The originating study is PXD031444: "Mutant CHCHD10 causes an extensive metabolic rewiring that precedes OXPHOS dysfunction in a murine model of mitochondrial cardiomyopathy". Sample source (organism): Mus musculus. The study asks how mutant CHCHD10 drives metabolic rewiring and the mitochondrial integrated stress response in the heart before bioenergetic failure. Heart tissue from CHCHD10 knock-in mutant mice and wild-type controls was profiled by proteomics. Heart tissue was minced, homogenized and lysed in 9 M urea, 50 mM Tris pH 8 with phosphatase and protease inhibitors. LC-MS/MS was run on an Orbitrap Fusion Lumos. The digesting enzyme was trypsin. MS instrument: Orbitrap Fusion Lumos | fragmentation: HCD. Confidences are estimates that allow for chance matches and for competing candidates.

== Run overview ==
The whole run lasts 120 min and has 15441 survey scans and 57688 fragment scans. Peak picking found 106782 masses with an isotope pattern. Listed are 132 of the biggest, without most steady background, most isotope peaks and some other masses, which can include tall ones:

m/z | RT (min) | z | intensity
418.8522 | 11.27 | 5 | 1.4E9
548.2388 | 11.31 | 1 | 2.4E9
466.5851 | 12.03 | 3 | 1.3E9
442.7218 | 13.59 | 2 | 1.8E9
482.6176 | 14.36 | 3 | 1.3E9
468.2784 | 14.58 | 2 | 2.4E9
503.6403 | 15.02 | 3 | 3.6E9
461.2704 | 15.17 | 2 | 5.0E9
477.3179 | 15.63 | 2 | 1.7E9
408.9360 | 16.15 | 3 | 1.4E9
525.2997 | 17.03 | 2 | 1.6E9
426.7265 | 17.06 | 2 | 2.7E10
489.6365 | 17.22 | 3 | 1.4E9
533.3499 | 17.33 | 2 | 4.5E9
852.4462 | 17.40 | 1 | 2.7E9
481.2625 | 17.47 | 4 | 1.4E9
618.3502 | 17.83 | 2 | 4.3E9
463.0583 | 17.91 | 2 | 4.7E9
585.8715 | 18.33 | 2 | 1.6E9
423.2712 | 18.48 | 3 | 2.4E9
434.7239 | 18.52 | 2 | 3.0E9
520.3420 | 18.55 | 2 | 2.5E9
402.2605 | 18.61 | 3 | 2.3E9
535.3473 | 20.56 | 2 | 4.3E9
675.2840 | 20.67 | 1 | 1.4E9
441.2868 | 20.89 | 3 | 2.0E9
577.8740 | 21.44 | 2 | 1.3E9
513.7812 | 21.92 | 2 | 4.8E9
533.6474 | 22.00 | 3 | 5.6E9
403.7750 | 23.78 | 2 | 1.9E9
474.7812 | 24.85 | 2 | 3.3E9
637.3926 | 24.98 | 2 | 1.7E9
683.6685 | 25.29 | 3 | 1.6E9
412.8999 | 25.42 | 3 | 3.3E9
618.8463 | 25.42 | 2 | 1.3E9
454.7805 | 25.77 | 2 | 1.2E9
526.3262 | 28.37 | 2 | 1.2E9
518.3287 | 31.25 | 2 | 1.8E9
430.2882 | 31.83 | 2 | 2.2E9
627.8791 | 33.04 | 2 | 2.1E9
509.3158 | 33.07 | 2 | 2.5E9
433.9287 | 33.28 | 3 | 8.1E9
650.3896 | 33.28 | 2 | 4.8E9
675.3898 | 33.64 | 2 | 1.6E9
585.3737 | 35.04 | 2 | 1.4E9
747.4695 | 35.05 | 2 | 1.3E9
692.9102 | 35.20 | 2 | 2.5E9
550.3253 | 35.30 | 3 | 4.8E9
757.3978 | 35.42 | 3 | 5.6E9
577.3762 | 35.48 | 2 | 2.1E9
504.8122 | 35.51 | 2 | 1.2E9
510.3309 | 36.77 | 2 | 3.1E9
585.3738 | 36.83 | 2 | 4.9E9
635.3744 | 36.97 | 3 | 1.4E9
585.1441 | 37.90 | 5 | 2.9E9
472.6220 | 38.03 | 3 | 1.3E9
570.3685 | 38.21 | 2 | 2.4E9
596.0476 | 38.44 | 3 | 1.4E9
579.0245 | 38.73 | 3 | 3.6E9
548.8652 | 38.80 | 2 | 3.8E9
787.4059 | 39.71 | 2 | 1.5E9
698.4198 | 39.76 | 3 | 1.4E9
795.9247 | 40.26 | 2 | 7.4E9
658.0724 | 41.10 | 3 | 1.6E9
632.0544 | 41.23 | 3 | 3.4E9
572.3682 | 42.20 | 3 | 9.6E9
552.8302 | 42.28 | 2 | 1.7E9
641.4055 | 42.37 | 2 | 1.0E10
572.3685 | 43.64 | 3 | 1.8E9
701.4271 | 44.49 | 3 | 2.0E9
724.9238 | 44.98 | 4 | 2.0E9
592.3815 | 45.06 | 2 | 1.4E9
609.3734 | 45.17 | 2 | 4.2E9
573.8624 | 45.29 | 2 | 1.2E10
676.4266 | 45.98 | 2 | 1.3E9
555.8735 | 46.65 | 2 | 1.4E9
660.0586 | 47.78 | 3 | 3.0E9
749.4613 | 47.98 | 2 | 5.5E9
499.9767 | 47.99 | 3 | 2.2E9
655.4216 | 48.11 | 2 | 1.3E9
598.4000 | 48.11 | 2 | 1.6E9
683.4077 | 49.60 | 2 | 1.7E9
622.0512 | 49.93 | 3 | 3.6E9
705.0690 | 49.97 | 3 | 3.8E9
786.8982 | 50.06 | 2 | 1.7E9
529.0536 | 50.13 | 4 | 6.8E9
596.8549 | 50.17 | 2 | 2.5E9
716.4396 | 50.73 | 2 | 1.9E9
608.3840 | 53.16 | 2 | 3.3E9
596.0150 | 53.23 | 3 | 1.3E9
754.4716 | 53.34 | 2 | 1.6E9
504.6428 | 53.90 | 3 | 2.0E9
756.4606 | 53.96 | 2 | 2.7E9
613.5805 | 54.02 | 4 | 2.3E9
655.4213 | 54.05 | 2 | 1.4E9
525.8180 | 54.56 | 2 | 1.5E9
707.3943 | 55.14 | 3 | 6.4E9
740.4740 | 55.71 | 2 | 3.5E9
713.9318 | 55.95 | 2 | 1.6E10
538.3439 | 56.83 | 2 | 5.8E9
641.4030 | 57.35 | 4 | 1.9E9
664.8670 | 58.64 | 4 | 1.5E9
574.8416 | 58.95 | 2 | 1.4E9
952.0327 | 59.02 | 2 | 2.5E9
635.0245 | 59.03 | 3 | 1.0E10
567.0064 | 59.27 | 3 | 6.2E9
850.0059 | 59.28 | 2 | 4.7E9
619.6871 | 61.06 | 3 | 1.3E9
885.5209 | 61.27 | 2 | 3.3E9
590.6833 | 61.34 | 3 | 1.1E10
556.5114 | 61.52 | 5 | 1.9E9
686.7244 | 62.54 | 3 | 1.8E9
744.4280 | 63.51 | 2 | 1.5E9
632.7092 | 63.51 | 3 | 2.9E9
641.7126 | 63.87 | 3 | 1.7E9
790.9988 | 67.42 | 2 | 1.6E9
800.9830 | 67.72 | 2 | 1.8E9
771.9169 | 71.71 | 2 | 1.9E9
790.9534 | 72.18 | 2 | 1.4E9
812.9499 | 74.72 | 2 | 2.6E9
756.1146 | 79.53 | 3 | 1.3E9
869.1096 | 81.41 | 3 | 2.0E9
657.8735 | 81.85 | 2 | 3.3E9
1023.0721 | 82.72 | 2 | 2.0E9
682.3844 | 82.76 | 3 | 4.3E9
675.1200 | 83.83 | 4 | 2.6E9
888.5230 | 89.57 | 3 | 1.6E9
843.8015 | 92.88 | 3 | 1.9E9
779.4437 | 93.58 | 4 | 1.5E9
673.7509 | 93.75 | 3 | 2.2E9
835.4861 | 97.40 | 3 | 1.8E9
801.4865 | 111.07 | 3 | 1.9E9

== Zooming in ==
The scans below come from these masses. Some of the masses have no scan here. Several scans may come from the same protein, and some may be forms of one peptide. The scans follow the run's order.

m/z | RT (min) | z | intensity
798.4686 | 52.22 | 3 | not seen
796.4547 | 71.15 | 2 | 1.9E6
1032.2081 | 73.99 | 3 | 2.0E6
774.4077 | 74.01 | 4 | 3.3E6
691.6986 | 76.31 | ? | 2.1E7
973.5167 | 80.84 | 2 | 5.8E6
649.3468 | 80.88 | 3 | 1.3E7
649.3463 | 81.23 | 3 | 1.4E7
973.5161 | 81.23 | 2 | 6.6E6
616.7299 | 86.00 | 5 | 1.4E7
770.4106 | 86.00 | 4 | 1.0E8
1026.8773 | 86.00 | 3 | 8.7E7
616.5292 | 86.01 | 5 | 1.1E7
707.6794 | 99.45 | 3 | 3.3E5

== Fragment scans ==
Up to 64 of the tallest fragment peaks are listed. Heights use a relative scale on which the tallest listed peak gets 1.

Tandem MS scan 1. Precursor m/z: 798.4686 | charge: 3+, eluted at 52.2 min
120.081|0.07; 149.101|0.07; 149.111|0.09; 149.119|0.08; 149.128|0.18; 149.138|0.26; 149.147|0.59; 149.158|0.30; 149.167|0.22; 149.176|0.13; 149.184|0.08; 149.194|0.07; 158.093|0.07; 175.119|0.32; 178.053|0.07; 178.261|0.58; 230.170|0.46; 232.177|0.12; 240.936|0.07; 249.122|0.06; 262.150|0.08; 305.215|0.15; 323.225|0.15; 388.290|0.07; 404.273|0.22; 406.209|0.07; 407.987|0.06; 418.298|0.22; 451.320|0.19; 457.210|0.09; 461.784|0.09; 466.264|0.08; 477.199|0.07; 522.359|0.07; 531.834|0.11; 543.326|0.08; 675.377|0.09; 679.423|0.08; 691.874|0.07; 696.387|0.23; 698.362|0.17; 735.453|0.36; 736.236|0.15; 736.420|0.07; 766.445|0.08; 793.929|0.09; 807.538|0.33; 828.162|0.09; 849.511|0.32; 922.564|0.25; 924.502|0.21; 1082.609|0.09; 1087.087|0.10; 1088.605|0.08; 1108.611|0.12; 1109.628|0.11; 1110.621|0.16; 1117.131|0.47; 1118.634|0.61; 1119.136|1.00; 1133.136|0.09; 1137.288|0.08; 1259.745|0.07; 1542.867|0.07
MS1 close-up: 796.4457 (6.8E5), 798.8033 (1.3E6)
Rank 1: [TMTpro]-LYDLDK[TMTpro]DDK[TMTpro]ISR (confident)
From: Calcineurin B homologous protein 1 (Chp1, P61022)
Peak identities: y1 (175.119); y2 (262.150); y4 (807.538); y4^2 (404.273); y5 (922.564); y5^2 (461.784); y7^2 (735.453); y9^2 (849.511); b1 (418.298); b3 (696.387); b5 (924.502); b7^2 (736.420); b8^2 (793.929); y1-17 (158.093); tag ion (305.215)

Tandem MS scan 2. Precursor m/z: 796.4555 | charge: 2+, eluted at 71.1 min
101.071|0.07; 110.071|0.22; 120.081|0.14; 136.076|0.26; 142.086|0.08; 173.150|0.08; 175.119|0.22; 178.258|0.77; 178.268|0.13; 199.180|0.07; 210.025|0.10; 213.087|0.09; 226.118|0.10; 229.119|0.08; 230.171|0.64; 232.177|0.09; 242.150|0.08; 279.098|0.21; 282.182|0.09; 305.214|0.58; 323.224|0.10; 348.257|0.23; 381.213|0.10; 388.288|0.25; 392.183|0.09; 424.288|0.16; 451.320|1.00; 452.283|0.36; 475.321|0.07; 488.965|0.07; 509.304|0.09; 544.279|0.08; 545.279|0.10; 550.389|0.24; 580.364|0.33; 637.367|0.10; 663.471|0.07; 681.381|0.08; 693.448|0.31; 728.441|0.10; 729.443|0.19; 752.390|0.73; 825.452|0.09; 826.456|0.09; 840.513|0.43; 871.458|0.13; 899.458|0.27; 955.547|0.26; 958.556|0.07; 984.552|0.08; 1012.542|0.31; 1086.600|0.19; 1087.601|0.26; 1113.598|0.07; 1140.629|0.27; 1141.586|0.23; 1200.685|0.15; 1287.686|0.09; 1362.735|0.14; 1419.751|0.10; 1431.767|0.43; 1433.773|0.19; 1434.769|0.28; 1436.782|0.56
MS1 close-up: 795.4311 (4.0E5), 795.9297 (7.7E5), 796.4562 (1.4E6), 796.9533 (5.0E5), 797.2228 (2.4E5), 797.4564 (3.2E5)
Rank 1: [TMTpro]-FGQN[Deamidated]FLEK[TMTpro] (confident)
From: Sarcalumenin (Srl, Q7TQ48)
Peak identities: y1 (451.320); y2 (580.364); y3 (693.448); y4 (840.513); y5 (955.547); y7 (1140.629); b1 (452.283); b2 (509.304); b3 (637.367); b4 (752.390); b5 (899.458); b6 (1012.542); b7 (1141.586); a1 (424.288); a6 (984.552); a7 (1113.598); immonium Q (101.071); immonium F (120.081); tag ion (305.214)

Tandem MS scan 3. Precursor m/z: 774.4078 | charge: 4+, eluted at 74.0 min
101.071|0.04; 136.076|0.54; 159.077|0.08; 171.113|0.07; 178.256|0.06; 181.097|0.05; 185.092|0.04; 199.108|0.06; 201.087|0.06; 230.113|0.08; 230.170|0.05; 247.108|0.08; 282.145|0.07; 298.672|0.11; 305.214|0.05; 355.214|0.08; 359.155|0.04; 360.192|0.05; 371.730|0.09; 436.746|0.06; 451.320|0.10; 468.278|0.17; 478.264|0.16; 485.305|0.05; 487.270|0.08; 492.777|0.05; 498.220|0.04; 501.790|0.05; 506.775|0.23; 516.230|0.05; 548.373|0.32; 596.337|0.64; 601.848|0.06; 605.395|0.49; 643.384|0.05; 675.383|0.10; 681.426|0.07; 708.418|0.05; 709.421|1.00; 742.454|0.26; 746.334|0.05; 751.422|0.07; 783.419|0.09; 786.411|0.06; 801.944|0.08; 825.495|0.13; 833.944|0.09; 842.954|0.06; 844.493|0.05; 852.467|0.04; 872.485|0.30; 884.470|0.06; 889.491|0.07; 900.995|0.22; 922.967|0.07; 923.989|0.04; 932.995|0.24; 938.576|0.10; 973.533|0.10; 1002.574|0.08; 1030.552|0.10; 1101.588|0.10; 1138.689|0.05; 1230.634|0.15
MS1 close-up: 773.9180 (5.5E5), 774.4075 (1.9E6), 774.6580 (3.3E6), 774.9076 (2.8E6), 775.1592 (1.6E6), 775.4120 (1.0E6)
Rank 1: [TMTpro]-YQLYTGAEPTTSEFTVLM[Oxidation]HGPK[TMTpro] (confident)
From: Sarcalumenin (Srl, Q7TQ48)
Peak identities: y1 (451.320); y2 (548.373); y3 (605.395); y4 (742.454); y4^2 (371.730); y5 (889.491); y6 (1002.574); y6^2 (501.790); y8^2 (601.848); y9^2 (675.383); y11^2 (783.419); y12^2 (833.944); y13^2 (884.470); y14^2 (932.995); b1 (468.278); b2 (596.337); b3 (709.421); b4 (872.485); b5 (973.533); b6 (1030.552); b7 (1101.588); b8 (1230.634); y5-64 (825.495); y6-64 (938.576); y8-64 (1138.689); y9-64^2 (643.384); y11-64^2 (751.422); y12-64^2 (801.944); y13-64^2 (852.467); y14-64^2 (900.995); y14-18^2 (923.989); a3 (681.426); a4 (844.493); int(TG) (159.077); int(PT-28) (171.113); int(PT-18) (181.097); int(PT) (199.108); int(AE) (201.087); int(TGA) (230.113); int(TGAE) (359.155); int(PTTSE) (516.230); immonium Q (101.071); immonium Y (136.076); tag ion (305.214)

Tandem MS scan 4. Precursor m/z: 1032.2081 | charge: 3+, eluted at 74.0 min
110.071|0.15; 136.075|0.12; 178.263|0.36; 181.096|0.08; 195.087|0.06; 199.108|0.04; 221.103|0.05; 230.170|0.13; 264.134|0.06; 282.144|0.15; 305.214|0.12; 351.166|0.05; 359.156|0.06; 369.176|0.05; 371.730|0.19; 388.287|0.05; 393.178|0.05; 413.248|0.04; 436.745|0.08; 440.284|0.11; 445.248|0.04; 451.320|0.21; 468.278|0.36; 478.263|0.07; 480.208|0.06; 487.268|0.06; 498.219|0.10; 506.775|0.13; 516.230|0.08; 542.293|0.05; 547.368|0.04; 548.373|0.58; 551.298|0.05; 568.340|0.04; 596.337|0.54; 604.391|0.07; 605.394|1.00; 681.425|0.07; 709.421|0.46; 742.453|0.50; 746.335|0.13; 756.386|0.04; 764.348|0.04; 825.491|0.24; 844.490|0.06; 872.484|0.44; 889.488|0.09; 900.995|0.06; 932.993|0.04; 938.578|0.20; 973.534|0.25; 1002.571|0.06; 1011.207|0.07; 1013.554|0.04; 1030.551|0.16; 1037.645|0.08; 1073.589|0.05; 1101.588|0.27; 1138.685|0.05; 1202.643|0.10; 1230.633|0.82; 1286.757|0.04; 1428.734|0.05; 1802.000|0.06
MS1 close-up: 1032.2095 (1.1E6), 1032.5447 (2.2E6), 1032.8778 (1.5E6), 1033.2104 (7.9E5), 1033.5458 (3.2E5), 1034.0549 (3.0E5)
The same neutral mass as scan 3, in a different charge state and at about the same time. Recurring here: scan 3's y1, y2, y3, y4, y4^2, y5, y6 and y14^2.
Rank 1: [TMTpro]-YQLYTGAEPTTSEFTVLM[Oxidation]HGPK[TMTpro] (confident)
From: Sarcalumenin (Srl, Q7TQ48)
Peak identities: y1 (451.320); y2 (548.373); y3 (605.394); y4 (742.453); y4^2 (371.730); y5 (889.488); y5^2 (445.248); y6 (1002.571); y14^2 (932.993); b1 (468.278); b2 (596.337); b3 (709.421); b4 (872.484); b5 (973.534); b6 (1030.551); b7 (1101.588); b8 (1230.633); b10 (1428.734); y5-64 (825.491); y5-64^2 (413.248); y6-64 (938.578); y7-64 (1037.645); y8-64 (1138.685); y14-64^2 (900.995); a1 (440.284); a2 (568.340); a3 (681.425); a4 (844.490); a7 (1073.589); a8 (1202.643); int(PT-18) (181.096); int(HG) (195.087); int(PT) (199.108); int(TGAE) (359.156); int(YTGA) (393.178); int(PTTSE) (516.230); immonium H (110.071); immonium Y (136.075); tag ion (305.214)

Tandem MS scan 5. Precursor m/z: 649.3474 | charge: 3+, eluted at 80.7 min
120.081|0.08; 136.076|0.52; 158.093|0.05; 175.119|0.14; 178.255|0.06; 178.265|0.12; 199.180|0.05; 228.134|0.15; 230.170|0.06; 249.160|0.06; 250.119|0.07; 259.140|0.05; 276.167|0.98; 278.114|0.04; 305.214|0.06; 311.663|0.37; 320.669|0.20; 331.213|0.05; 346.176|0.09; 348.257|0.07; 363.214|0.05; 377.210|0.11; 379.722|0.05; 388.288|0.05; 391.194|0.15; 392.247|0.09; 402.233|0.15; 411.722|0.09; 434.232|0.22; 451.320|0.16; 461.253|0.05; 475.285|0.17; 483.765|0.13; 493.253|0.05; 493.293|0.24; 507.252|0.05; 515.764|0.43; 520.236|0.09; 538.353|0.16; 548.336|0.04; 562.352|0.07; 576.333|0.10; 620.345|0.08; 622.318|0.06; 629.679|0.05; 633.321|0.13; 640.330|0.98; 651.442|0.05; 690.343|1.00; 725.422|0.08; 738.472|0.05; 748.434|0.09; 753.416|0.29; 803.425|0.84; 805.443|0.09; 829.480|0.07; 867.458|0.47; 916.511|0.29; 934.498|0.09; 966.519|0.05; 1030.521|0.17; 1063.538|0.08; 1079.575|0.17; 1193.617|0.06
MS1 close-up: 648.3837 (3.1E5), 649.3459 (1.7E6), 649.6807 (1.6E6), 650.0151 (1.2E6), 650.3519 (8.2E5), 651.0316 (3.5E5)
Rank 1: [TMTpro]-STM[Oxidation]INYLLGLEDTR (confident)
From: Sarcalumenin (Srl, Q7TQ48)
Peak identities: y1 (175.119); y2 (276.167); y3 (391.194); y4 (520.236); y5 (633.321); y6 (690.343); y7 (803.425); y8 (916.511); y9 (1079.575); y10 (1193.617); b1 (392.247); b2 (493.293); b3 (640.330); b4 (753.416); b5 (867.458); b6 (1030.521); y1-17 (158.093); y2-17 (259.140); b2-18 (475.285); b3-64 (576.333); b3-18 (622.318); b6-64 (966.519); a4 (725.422); int(IN) (228.134); int(NY-28) (250.119); int(NY) (278.114); immonium Y (136.076); tag ion (305.214)
Probable co-eluting peptide: [TMTpro]-SIGWGEEFSLSK[TMTpro] (3+, m/z 650.03): y1 (451.320); y2 (538.353); b3 (562.352); y3 (651.442); y4 (738.472); b4 (748.434); b6 (934.498); b7 (1063.538)

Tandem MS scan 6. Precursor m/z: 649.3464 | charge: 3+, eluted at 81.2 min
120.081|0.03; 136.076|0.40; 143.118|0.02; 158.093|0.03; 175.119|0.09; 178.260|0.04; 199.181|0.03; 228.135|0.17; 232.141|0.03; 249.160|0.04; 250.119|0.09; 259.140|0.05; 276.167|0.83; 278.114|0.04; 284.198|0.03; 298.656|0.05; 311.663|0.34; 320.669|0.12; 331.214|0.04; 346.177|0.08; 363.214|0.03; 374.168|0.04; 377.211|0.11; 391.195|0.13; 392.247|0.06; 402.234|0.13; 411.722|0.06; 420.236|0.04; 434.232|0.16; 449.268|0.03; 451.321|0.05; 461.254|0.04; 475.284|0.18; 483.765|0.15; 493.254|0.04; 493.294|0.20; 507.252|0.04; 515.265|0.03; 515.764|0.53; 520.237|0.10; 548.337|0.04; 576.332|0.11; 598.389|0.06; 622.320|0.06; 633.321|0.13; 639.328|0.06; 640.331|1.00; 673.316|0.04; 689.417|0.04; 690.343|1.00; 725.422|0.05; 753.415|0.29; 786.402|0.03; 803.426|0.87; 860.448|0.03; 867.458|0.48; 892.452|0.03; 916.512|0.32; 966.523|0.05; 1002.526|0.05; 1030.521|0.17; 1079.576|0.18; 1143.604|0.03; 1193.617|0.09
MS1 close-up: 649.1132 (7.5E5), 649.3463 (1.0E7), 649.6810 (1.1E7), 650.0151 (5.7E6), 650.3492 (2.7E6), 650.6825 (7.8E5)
The same precursor as scan 5. The peaks in common include that scan's y3, y4, y5, y6, y7, y8, y9 and y10.
Rank 1: [TMTpro]-STM[Oxidation]INYLLGLEDTR (confident)
From: Sarcalumenin (Srl, Q7TQ48)
Peak identities: y1 (175.119); y2 (276.167); y3 (391.195); y4 (520.237); y5 (633.321); y6 (690.343); y7 (803.426); y8 (916.512); y9 (1079.576); y10 (1193.617); b1 (392.247); b2 (493.294); b3 (640.331); b4 (753.415); b5 (867.458); b6 (1030.521); b7 (1143.604); y1-17 (158.093); y2-17 (259.140); y3-17 (374.168); y6-17 (673.316); y7-17 (786.402); b2-18 (475.284); b3-64 (576.332); b3-18 (622.320); b4-64 (689.417); b6-64 (966.523); a4 (725.422); a6 (1002.526); int(IN) (228.135); int(NY-28) (250.119); int(NY) (278.114); int(LLG) (284.198); immonium Y (136.076)

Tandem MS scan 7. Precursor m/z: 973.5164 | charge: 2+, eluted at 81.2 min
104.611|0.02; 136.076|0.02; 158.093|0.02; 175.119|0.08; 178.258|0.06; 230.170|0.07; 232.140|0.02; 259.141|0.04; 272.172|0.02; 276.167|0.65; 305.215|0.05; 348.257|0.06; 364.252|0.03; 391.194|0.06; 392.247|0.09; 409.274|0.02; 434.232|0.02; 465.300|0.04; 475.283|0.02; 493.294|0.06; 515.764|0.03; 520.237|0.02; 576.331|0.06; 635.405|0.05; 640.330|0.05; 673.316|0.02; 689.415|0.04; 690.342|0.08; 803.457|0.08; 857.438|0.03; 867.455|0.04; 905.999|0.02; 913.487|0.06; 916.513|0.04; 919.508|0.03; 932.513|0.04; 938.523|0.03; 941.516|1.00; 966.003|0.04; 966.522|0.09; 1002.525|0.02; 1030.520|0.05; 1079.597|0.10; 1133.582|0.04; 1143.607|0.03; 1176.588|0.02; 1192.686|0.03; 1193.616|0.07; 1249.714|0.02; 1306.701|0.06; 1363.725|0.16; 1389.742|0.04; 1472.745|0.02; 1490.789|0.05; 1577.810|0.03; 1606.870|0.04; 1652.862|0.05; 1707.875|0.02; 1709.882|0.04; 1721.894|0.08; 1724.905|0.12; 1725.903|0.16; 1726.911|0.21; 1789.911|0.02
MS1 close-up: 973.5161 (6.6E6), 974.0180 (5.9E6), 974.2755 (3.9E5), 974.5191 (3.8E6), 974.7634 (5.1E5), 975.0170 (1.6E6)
The same neutral mass as scan 6, in a different charge state and at about the same time. Recurring here: that scan's b7, y1, y2, y3, y4, y6, y8 and y10.
Rank 1: [TMTpro]-STM[Oxidation]INYLLGLEDTR (confident)
From: Sarcalumenin (Srl, Q7TQ48)
Peak identities: y1 (175.119); y2 (276.167); y3 (391.194); y4 (520.237); y6 (690.342); y8 (916.513); y10 (1193.616); y11 (1306.701); b1 (392.247); b2 (493.294); b3 (640.330); b5 (867.455); b6 (1030.520); b7 (1143.607); y1-17 (158.093); y2-17 (259.141); y6-17 (673.316); y10-17 (1176.588); y12-64 (1389.742); y13-64 (1490.789); b2-18 (475.283); b3-64 (576.331); b4-64 (689.415); b5-64 (803.457); b6-64 (966.522); b8-64 (1192.686); b9-64 (1249.714); b12-64 (1606.870); b12-18 (1652.862); a1 (364.252); a2 (465.300); a6 (1002.525); precursor-64^2 (941.516); immonium Y (136.076); tag ion (305.215)

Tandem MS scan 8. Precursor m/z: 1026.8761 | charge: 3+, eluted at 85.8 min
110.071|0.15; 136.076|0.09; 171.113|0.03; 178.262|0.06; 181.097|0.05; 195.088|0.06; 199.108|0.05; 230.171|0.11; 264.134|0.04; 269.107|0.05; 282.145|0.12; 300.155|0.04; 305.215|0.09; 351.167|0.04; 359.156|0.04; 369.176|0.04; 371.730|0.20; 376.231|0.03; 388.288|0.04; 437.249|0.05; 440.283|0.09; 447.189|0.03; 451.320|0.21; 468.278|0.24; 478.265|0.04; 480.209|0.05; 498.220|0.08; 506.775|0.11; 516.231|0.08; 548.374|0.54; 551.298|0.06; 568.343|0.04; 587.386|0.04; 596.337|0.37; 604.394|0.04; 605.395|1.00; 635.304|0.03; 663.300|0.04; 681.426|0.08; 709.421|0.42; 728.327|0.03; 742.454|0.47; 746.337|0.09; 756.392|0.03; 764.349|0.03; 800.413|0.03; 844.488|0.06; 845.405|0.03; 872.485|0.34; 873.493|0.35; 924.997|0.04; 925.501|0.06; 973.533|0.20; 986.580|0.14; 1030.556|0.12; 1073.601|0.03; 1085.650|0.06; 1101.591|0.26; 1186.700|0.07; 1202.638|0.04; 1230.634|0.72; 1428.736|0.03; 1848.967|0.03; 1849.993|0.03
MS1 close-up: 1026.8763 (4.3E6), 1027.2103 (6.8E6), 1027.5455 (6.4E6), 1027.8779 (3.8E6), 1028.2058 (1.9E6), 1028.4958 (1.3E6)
Against scan 3, the neutral mass is about 16.00 Da lighter. Recurring here: scan 3's b6, b7, b8, y1, y2, y3, y4 and y4^2. Shifted by that mass, divided by the ion's charge: that scan's y5 to 873.493, y6 to 986.580, y14^2 to 924.997.
Rank 1: [TMTpro]-YQLYTGAEPTTSEFTVLMHGPK[TMTpro] (confident)
From: Sarcalumenin (Srl, Q7TQ48)
Peak identities: y1 (451.320); y2 (548.374); y3 (605.395); y4 (742.454); y4^2 (371.730); y5 (873.493); y5^2 (437.249); y6 (986.580); y7 (1085.650); y8 (1186.700); y14^2 (924.997); b1 (468.278); b2 (596.337); b3 (709.421); b4 (872.485); b5 (973.533); b6 (1030.556); b7 (1101.591); b8 (1230.634); b10 (1428.736); y3-18 (587.386); a1 (440.283); a2 (568.343); a3 (681.426); a4 (844.488); a7 (1073.601); a8 (1202.638); int(PT-28) (171.113); int(PT-18) (181.097); int(HG) (195.088); int(PT) (199.108); int(MH) (269.107); int(PTT-18) (282.145); int(PTT) (300.155); int(TGAE) (359.156); int(PTTSE) (516.231); int(PTTSEF) (663.300); immonium H (110.071); immonium Y (136.076); tag ion (305.215); y14^2 iso1 (925.501)

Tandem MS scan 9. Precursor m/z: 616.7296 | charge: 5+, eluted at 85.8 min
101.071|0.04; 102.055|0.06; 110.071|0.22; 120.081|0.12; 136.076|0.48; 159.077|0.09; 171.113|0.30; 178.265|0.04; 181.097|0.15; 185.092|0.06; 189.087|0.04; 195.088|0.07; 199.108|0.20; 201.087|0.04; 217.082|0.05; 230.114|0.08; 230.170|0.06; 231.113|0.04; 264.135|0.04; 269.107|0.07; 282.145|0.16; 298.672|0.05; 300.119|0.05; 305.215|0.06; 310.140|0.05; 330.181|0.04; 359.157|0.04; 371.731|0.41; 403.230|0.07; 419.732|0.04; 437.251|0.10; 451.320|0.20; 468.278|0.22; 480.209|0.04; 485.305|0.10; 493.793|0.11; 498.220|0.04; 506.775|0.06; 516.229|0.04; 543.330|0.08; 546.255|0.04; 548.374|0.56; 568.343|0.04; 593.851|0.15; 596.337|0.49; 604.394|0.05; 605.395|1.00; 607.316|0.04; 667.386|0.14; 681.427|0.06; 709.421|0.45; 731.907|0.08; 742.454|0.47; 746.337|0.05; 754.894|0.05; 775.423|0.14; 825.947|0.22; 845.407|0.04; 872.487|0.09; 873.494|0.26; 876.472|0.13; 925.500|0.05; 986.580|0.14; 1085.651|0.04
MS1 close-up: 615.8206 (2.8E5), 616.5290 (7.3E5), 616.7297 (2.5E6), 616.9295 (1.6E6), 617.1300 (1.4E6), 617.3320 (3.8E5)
Rank 1: [TMTpro]-YQLYTGAEPTTSEFTVLMHGPK[TMTpro] selected as M+1 (confident)
From: Sarcalumenin (Srl, Q7TQ48)
Peak identities: y1 (451.320); y2 (548.374); y3 (605.395); y4 (742.454); y4^2 (371.731); y5 (873.494); y5^2 (437.251); y6 (986.580); y6^2 (493.793); y7 (1085.651); y7^2 (543.330); y8^2 (593.851); y9^2 (667.386); y10^2 (731.907); y11^2 (775.423); y12^2 (825.947); y13^2 (876.472); b1 (468.278); b2 (596.337); b3 (709.421); b4 (872.487); a2 (568.343); a3 (681.427); int(TG) (159.077); int(PT-28) (171.113); int(PT-18) (181.097); int(TS) (189.087); int(HG) (195.088); int(PT) (199.108); int(AE) (201.087); int(SE) (217.082); int(TGA) (230.114); int(MH) (269.107); int(TGAE) (359.157); int(PTTSE) (516.229); immonium Q (101.071); immonium E (102.055); immonium H (110.071); immonium F (120.081); immonium Y (136.076); tag ion (305.215)

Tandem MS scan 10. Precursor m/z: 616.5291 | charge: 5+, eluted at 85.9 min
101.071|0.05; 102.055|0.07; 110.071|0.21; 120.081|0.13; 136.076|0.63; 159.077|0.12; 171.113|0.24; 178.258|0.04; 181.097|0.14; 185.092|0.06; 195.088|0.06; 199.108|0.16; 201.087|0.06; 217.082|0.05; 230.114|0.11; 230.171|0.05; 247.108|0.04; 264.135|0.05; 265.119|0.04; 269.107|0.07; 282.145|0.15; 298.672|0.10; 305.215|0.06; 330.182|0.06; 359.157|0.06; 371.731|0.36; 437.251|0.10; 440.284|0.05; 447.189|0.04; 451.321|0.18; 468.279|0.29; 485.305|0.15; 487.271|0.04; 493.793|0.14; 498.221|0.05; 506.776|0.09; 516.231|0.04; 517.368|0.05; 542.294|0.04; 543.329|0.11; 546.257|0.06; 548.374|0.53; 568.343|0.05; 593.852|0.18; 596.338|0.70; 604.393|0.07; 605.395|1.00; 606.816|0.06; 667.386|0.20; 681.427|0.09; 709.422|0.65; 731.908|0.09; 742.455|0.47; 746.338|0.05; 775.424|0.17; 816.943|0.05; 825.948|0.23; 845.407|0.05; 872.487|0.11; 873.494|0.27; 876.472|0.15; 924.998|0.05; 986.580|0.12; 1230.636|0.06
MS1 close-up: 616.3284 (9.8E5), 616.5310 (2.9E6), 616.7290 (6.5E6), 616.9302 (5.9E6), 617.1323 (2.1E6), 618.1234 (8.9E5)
The same neutral mass as scan 8, at another charge and at about the same time. Recurring here: scan 8's y2, y3, y4, y4^2, y5, y5^2, y6 and y14^2.
Rank 1: [TMTpro]-YQLYTGAEPTTSEFTVLMHGPK[TMTpro] (confident)
From: Sarcalumenin (Srl, Q7TQ48)
Peak identities: y1 (451.321); y2 (548.374); y3 (605.395); y4 (742.455); y4^2 (371.731); y5 (873.494); y5^2 (437.251); y6 (986.580); y6^2 (493.793); y7^2 (543.329); y8^2 (593.852); y9^2 (667.386); y10^2 (731.908); y11^2 (775.424); y12^2 (825.948); y13^2 (876.472); y14^2 (924.998); b1 (468.279); b2 (596.338); b3 (709.422); b4 (872.487); b8 (1230.636); y12-18^2 (816.943); a1 (440.284); a2 (568.343); a3 (681.427); int(TG) (159.077); int(PT-28) (171.113); int(PT-18) (181.097); int(HG) (195.088); int(PT) (199.108); int(AE) (201.087); int(SE) (217.082); int(TGA) (230.114); int(YT-18) (247.108); int(YT) (265.119); int(MH) (269.107); int(TGAE) (359.157); int(PTTSE) (516.231); immonium Q (101.071); immonium E (102.055); immonium H (110.071); immonium F (120.081); immonium Y (136.076); tag ion (305.215)

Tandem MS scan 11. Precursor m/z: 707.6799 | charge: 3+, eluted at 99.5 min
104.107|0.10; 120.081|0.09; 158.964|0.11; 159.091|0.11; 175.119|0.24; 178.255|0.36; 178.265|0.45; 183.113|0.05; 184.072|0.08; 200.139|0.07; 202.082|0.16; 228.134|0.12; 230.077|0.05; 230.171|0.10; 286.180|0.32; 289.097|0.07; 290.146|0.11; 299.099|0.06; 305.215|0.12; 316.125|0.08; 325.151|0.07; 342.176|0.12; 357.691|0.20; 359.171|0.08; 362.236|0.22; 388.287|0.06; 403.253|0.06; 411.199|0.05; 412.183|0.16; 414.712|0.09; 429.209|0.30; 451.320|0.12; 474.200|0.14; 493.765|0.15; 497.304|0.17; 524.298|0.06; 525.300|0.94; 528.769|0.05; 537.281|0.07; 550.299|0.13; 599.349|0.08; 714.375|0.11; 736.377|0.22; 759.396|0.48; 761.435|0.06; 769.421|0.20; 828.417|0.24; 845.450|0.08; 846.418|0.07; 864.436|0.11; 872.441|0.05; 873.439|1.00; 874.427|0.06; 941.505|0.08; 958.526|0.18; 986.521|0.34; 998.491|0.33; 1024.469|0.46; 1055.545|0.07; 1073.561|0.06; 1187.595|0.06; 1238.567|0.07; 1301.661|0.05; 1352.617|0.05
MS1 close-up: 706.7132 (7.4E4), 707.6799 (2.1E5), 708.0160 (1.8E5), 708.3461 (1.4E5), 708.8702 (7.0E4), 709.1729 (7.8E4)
Rank 1: [TMTpro]-GYPFNDVC[Carbamidomethyl]QWFIDR (confident)
From: Sarcalumenin (Srl, Q7TQ48)
Peak identities: y1 (175.119); y2 (290.146); y4 (550.299); y5 (736.377); y6 (864.436); y7 (1024.469); y9 (1238.567); y10 (1352.617); b1 (362.236); b2 (525.300); b4 (769.421); b6 (998.491); a2 (497.304); int(PFN) (359.171); int(PFND) (474.200); immonium F (120.081); immonium W (159.091); tag ion (305.215)

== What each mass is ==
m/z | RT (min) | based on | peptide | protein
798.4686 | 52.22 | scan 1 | [TMTpro]-LYDLDK[TMTpro]DDK[TMTpro]ISR | Chp1
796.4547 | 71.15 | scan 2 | [TMTpro]-FGQN[Deamidated]FLEK[TMTpro] | Srl
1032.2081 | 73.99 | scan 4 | [TMTpro]-YQLYTGAEPTTSEFTVLM[Oxidation]HGPK[TMTpro] | Srl
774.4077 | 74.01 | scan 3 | [TMTpro]-YQLYTGAEPTTSEFTVLM[Oxidation]HGPK[TMTpro] | Srl
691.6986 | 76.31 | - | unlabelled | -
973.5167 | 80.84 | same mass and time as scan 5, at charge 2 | [TMTpro]-STM[Oxidation]INYLLGLEDTR | Srl
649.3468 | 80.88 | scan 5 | [TMTpro]-STM[Oxidation]INYLLGLEDTR | Srl
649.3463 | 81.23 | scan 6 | [TMTpro]-STM[Oxidation]INYLLGLEDTR | Srl
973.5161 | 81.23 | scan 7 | [TMTpro]-STM[Oxidation]INYLLGLEDTR | Srl
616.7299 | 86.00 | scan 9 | [TMTpro]-YQLYTGAEPTTSEFTVLMHGPK[TMTpro] selected as M+1 | Srl
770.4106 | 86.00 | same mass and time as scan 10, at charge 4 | [TMTpro]-YQLYTGAEPTTSEFTVLMHGPK[TMTpro] | Srl
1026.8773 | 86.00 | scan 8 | [TMTpro]-YQLYTGAEPTTSEFTVLMHGPK[TMTpro] | Srl
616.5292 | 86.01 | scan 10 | [TMTpro]-YQLYTGAEPTTSEFTVLMHGPK[TMTpro] | Srl
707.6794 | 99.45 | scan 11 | [TMTpro]-GYPFNDVC[Carbamidomethyl]QWFIDR | Srl

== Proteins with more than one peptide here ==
- Scans 2, 3, 4, 5, 6, 7, 8, 9, 10 and 11: 4 peptides of Sarcalumenin (Srl, Q7TQ48). These scans cover residues 106-141, 164-171 and 203-216 of its 472 residues.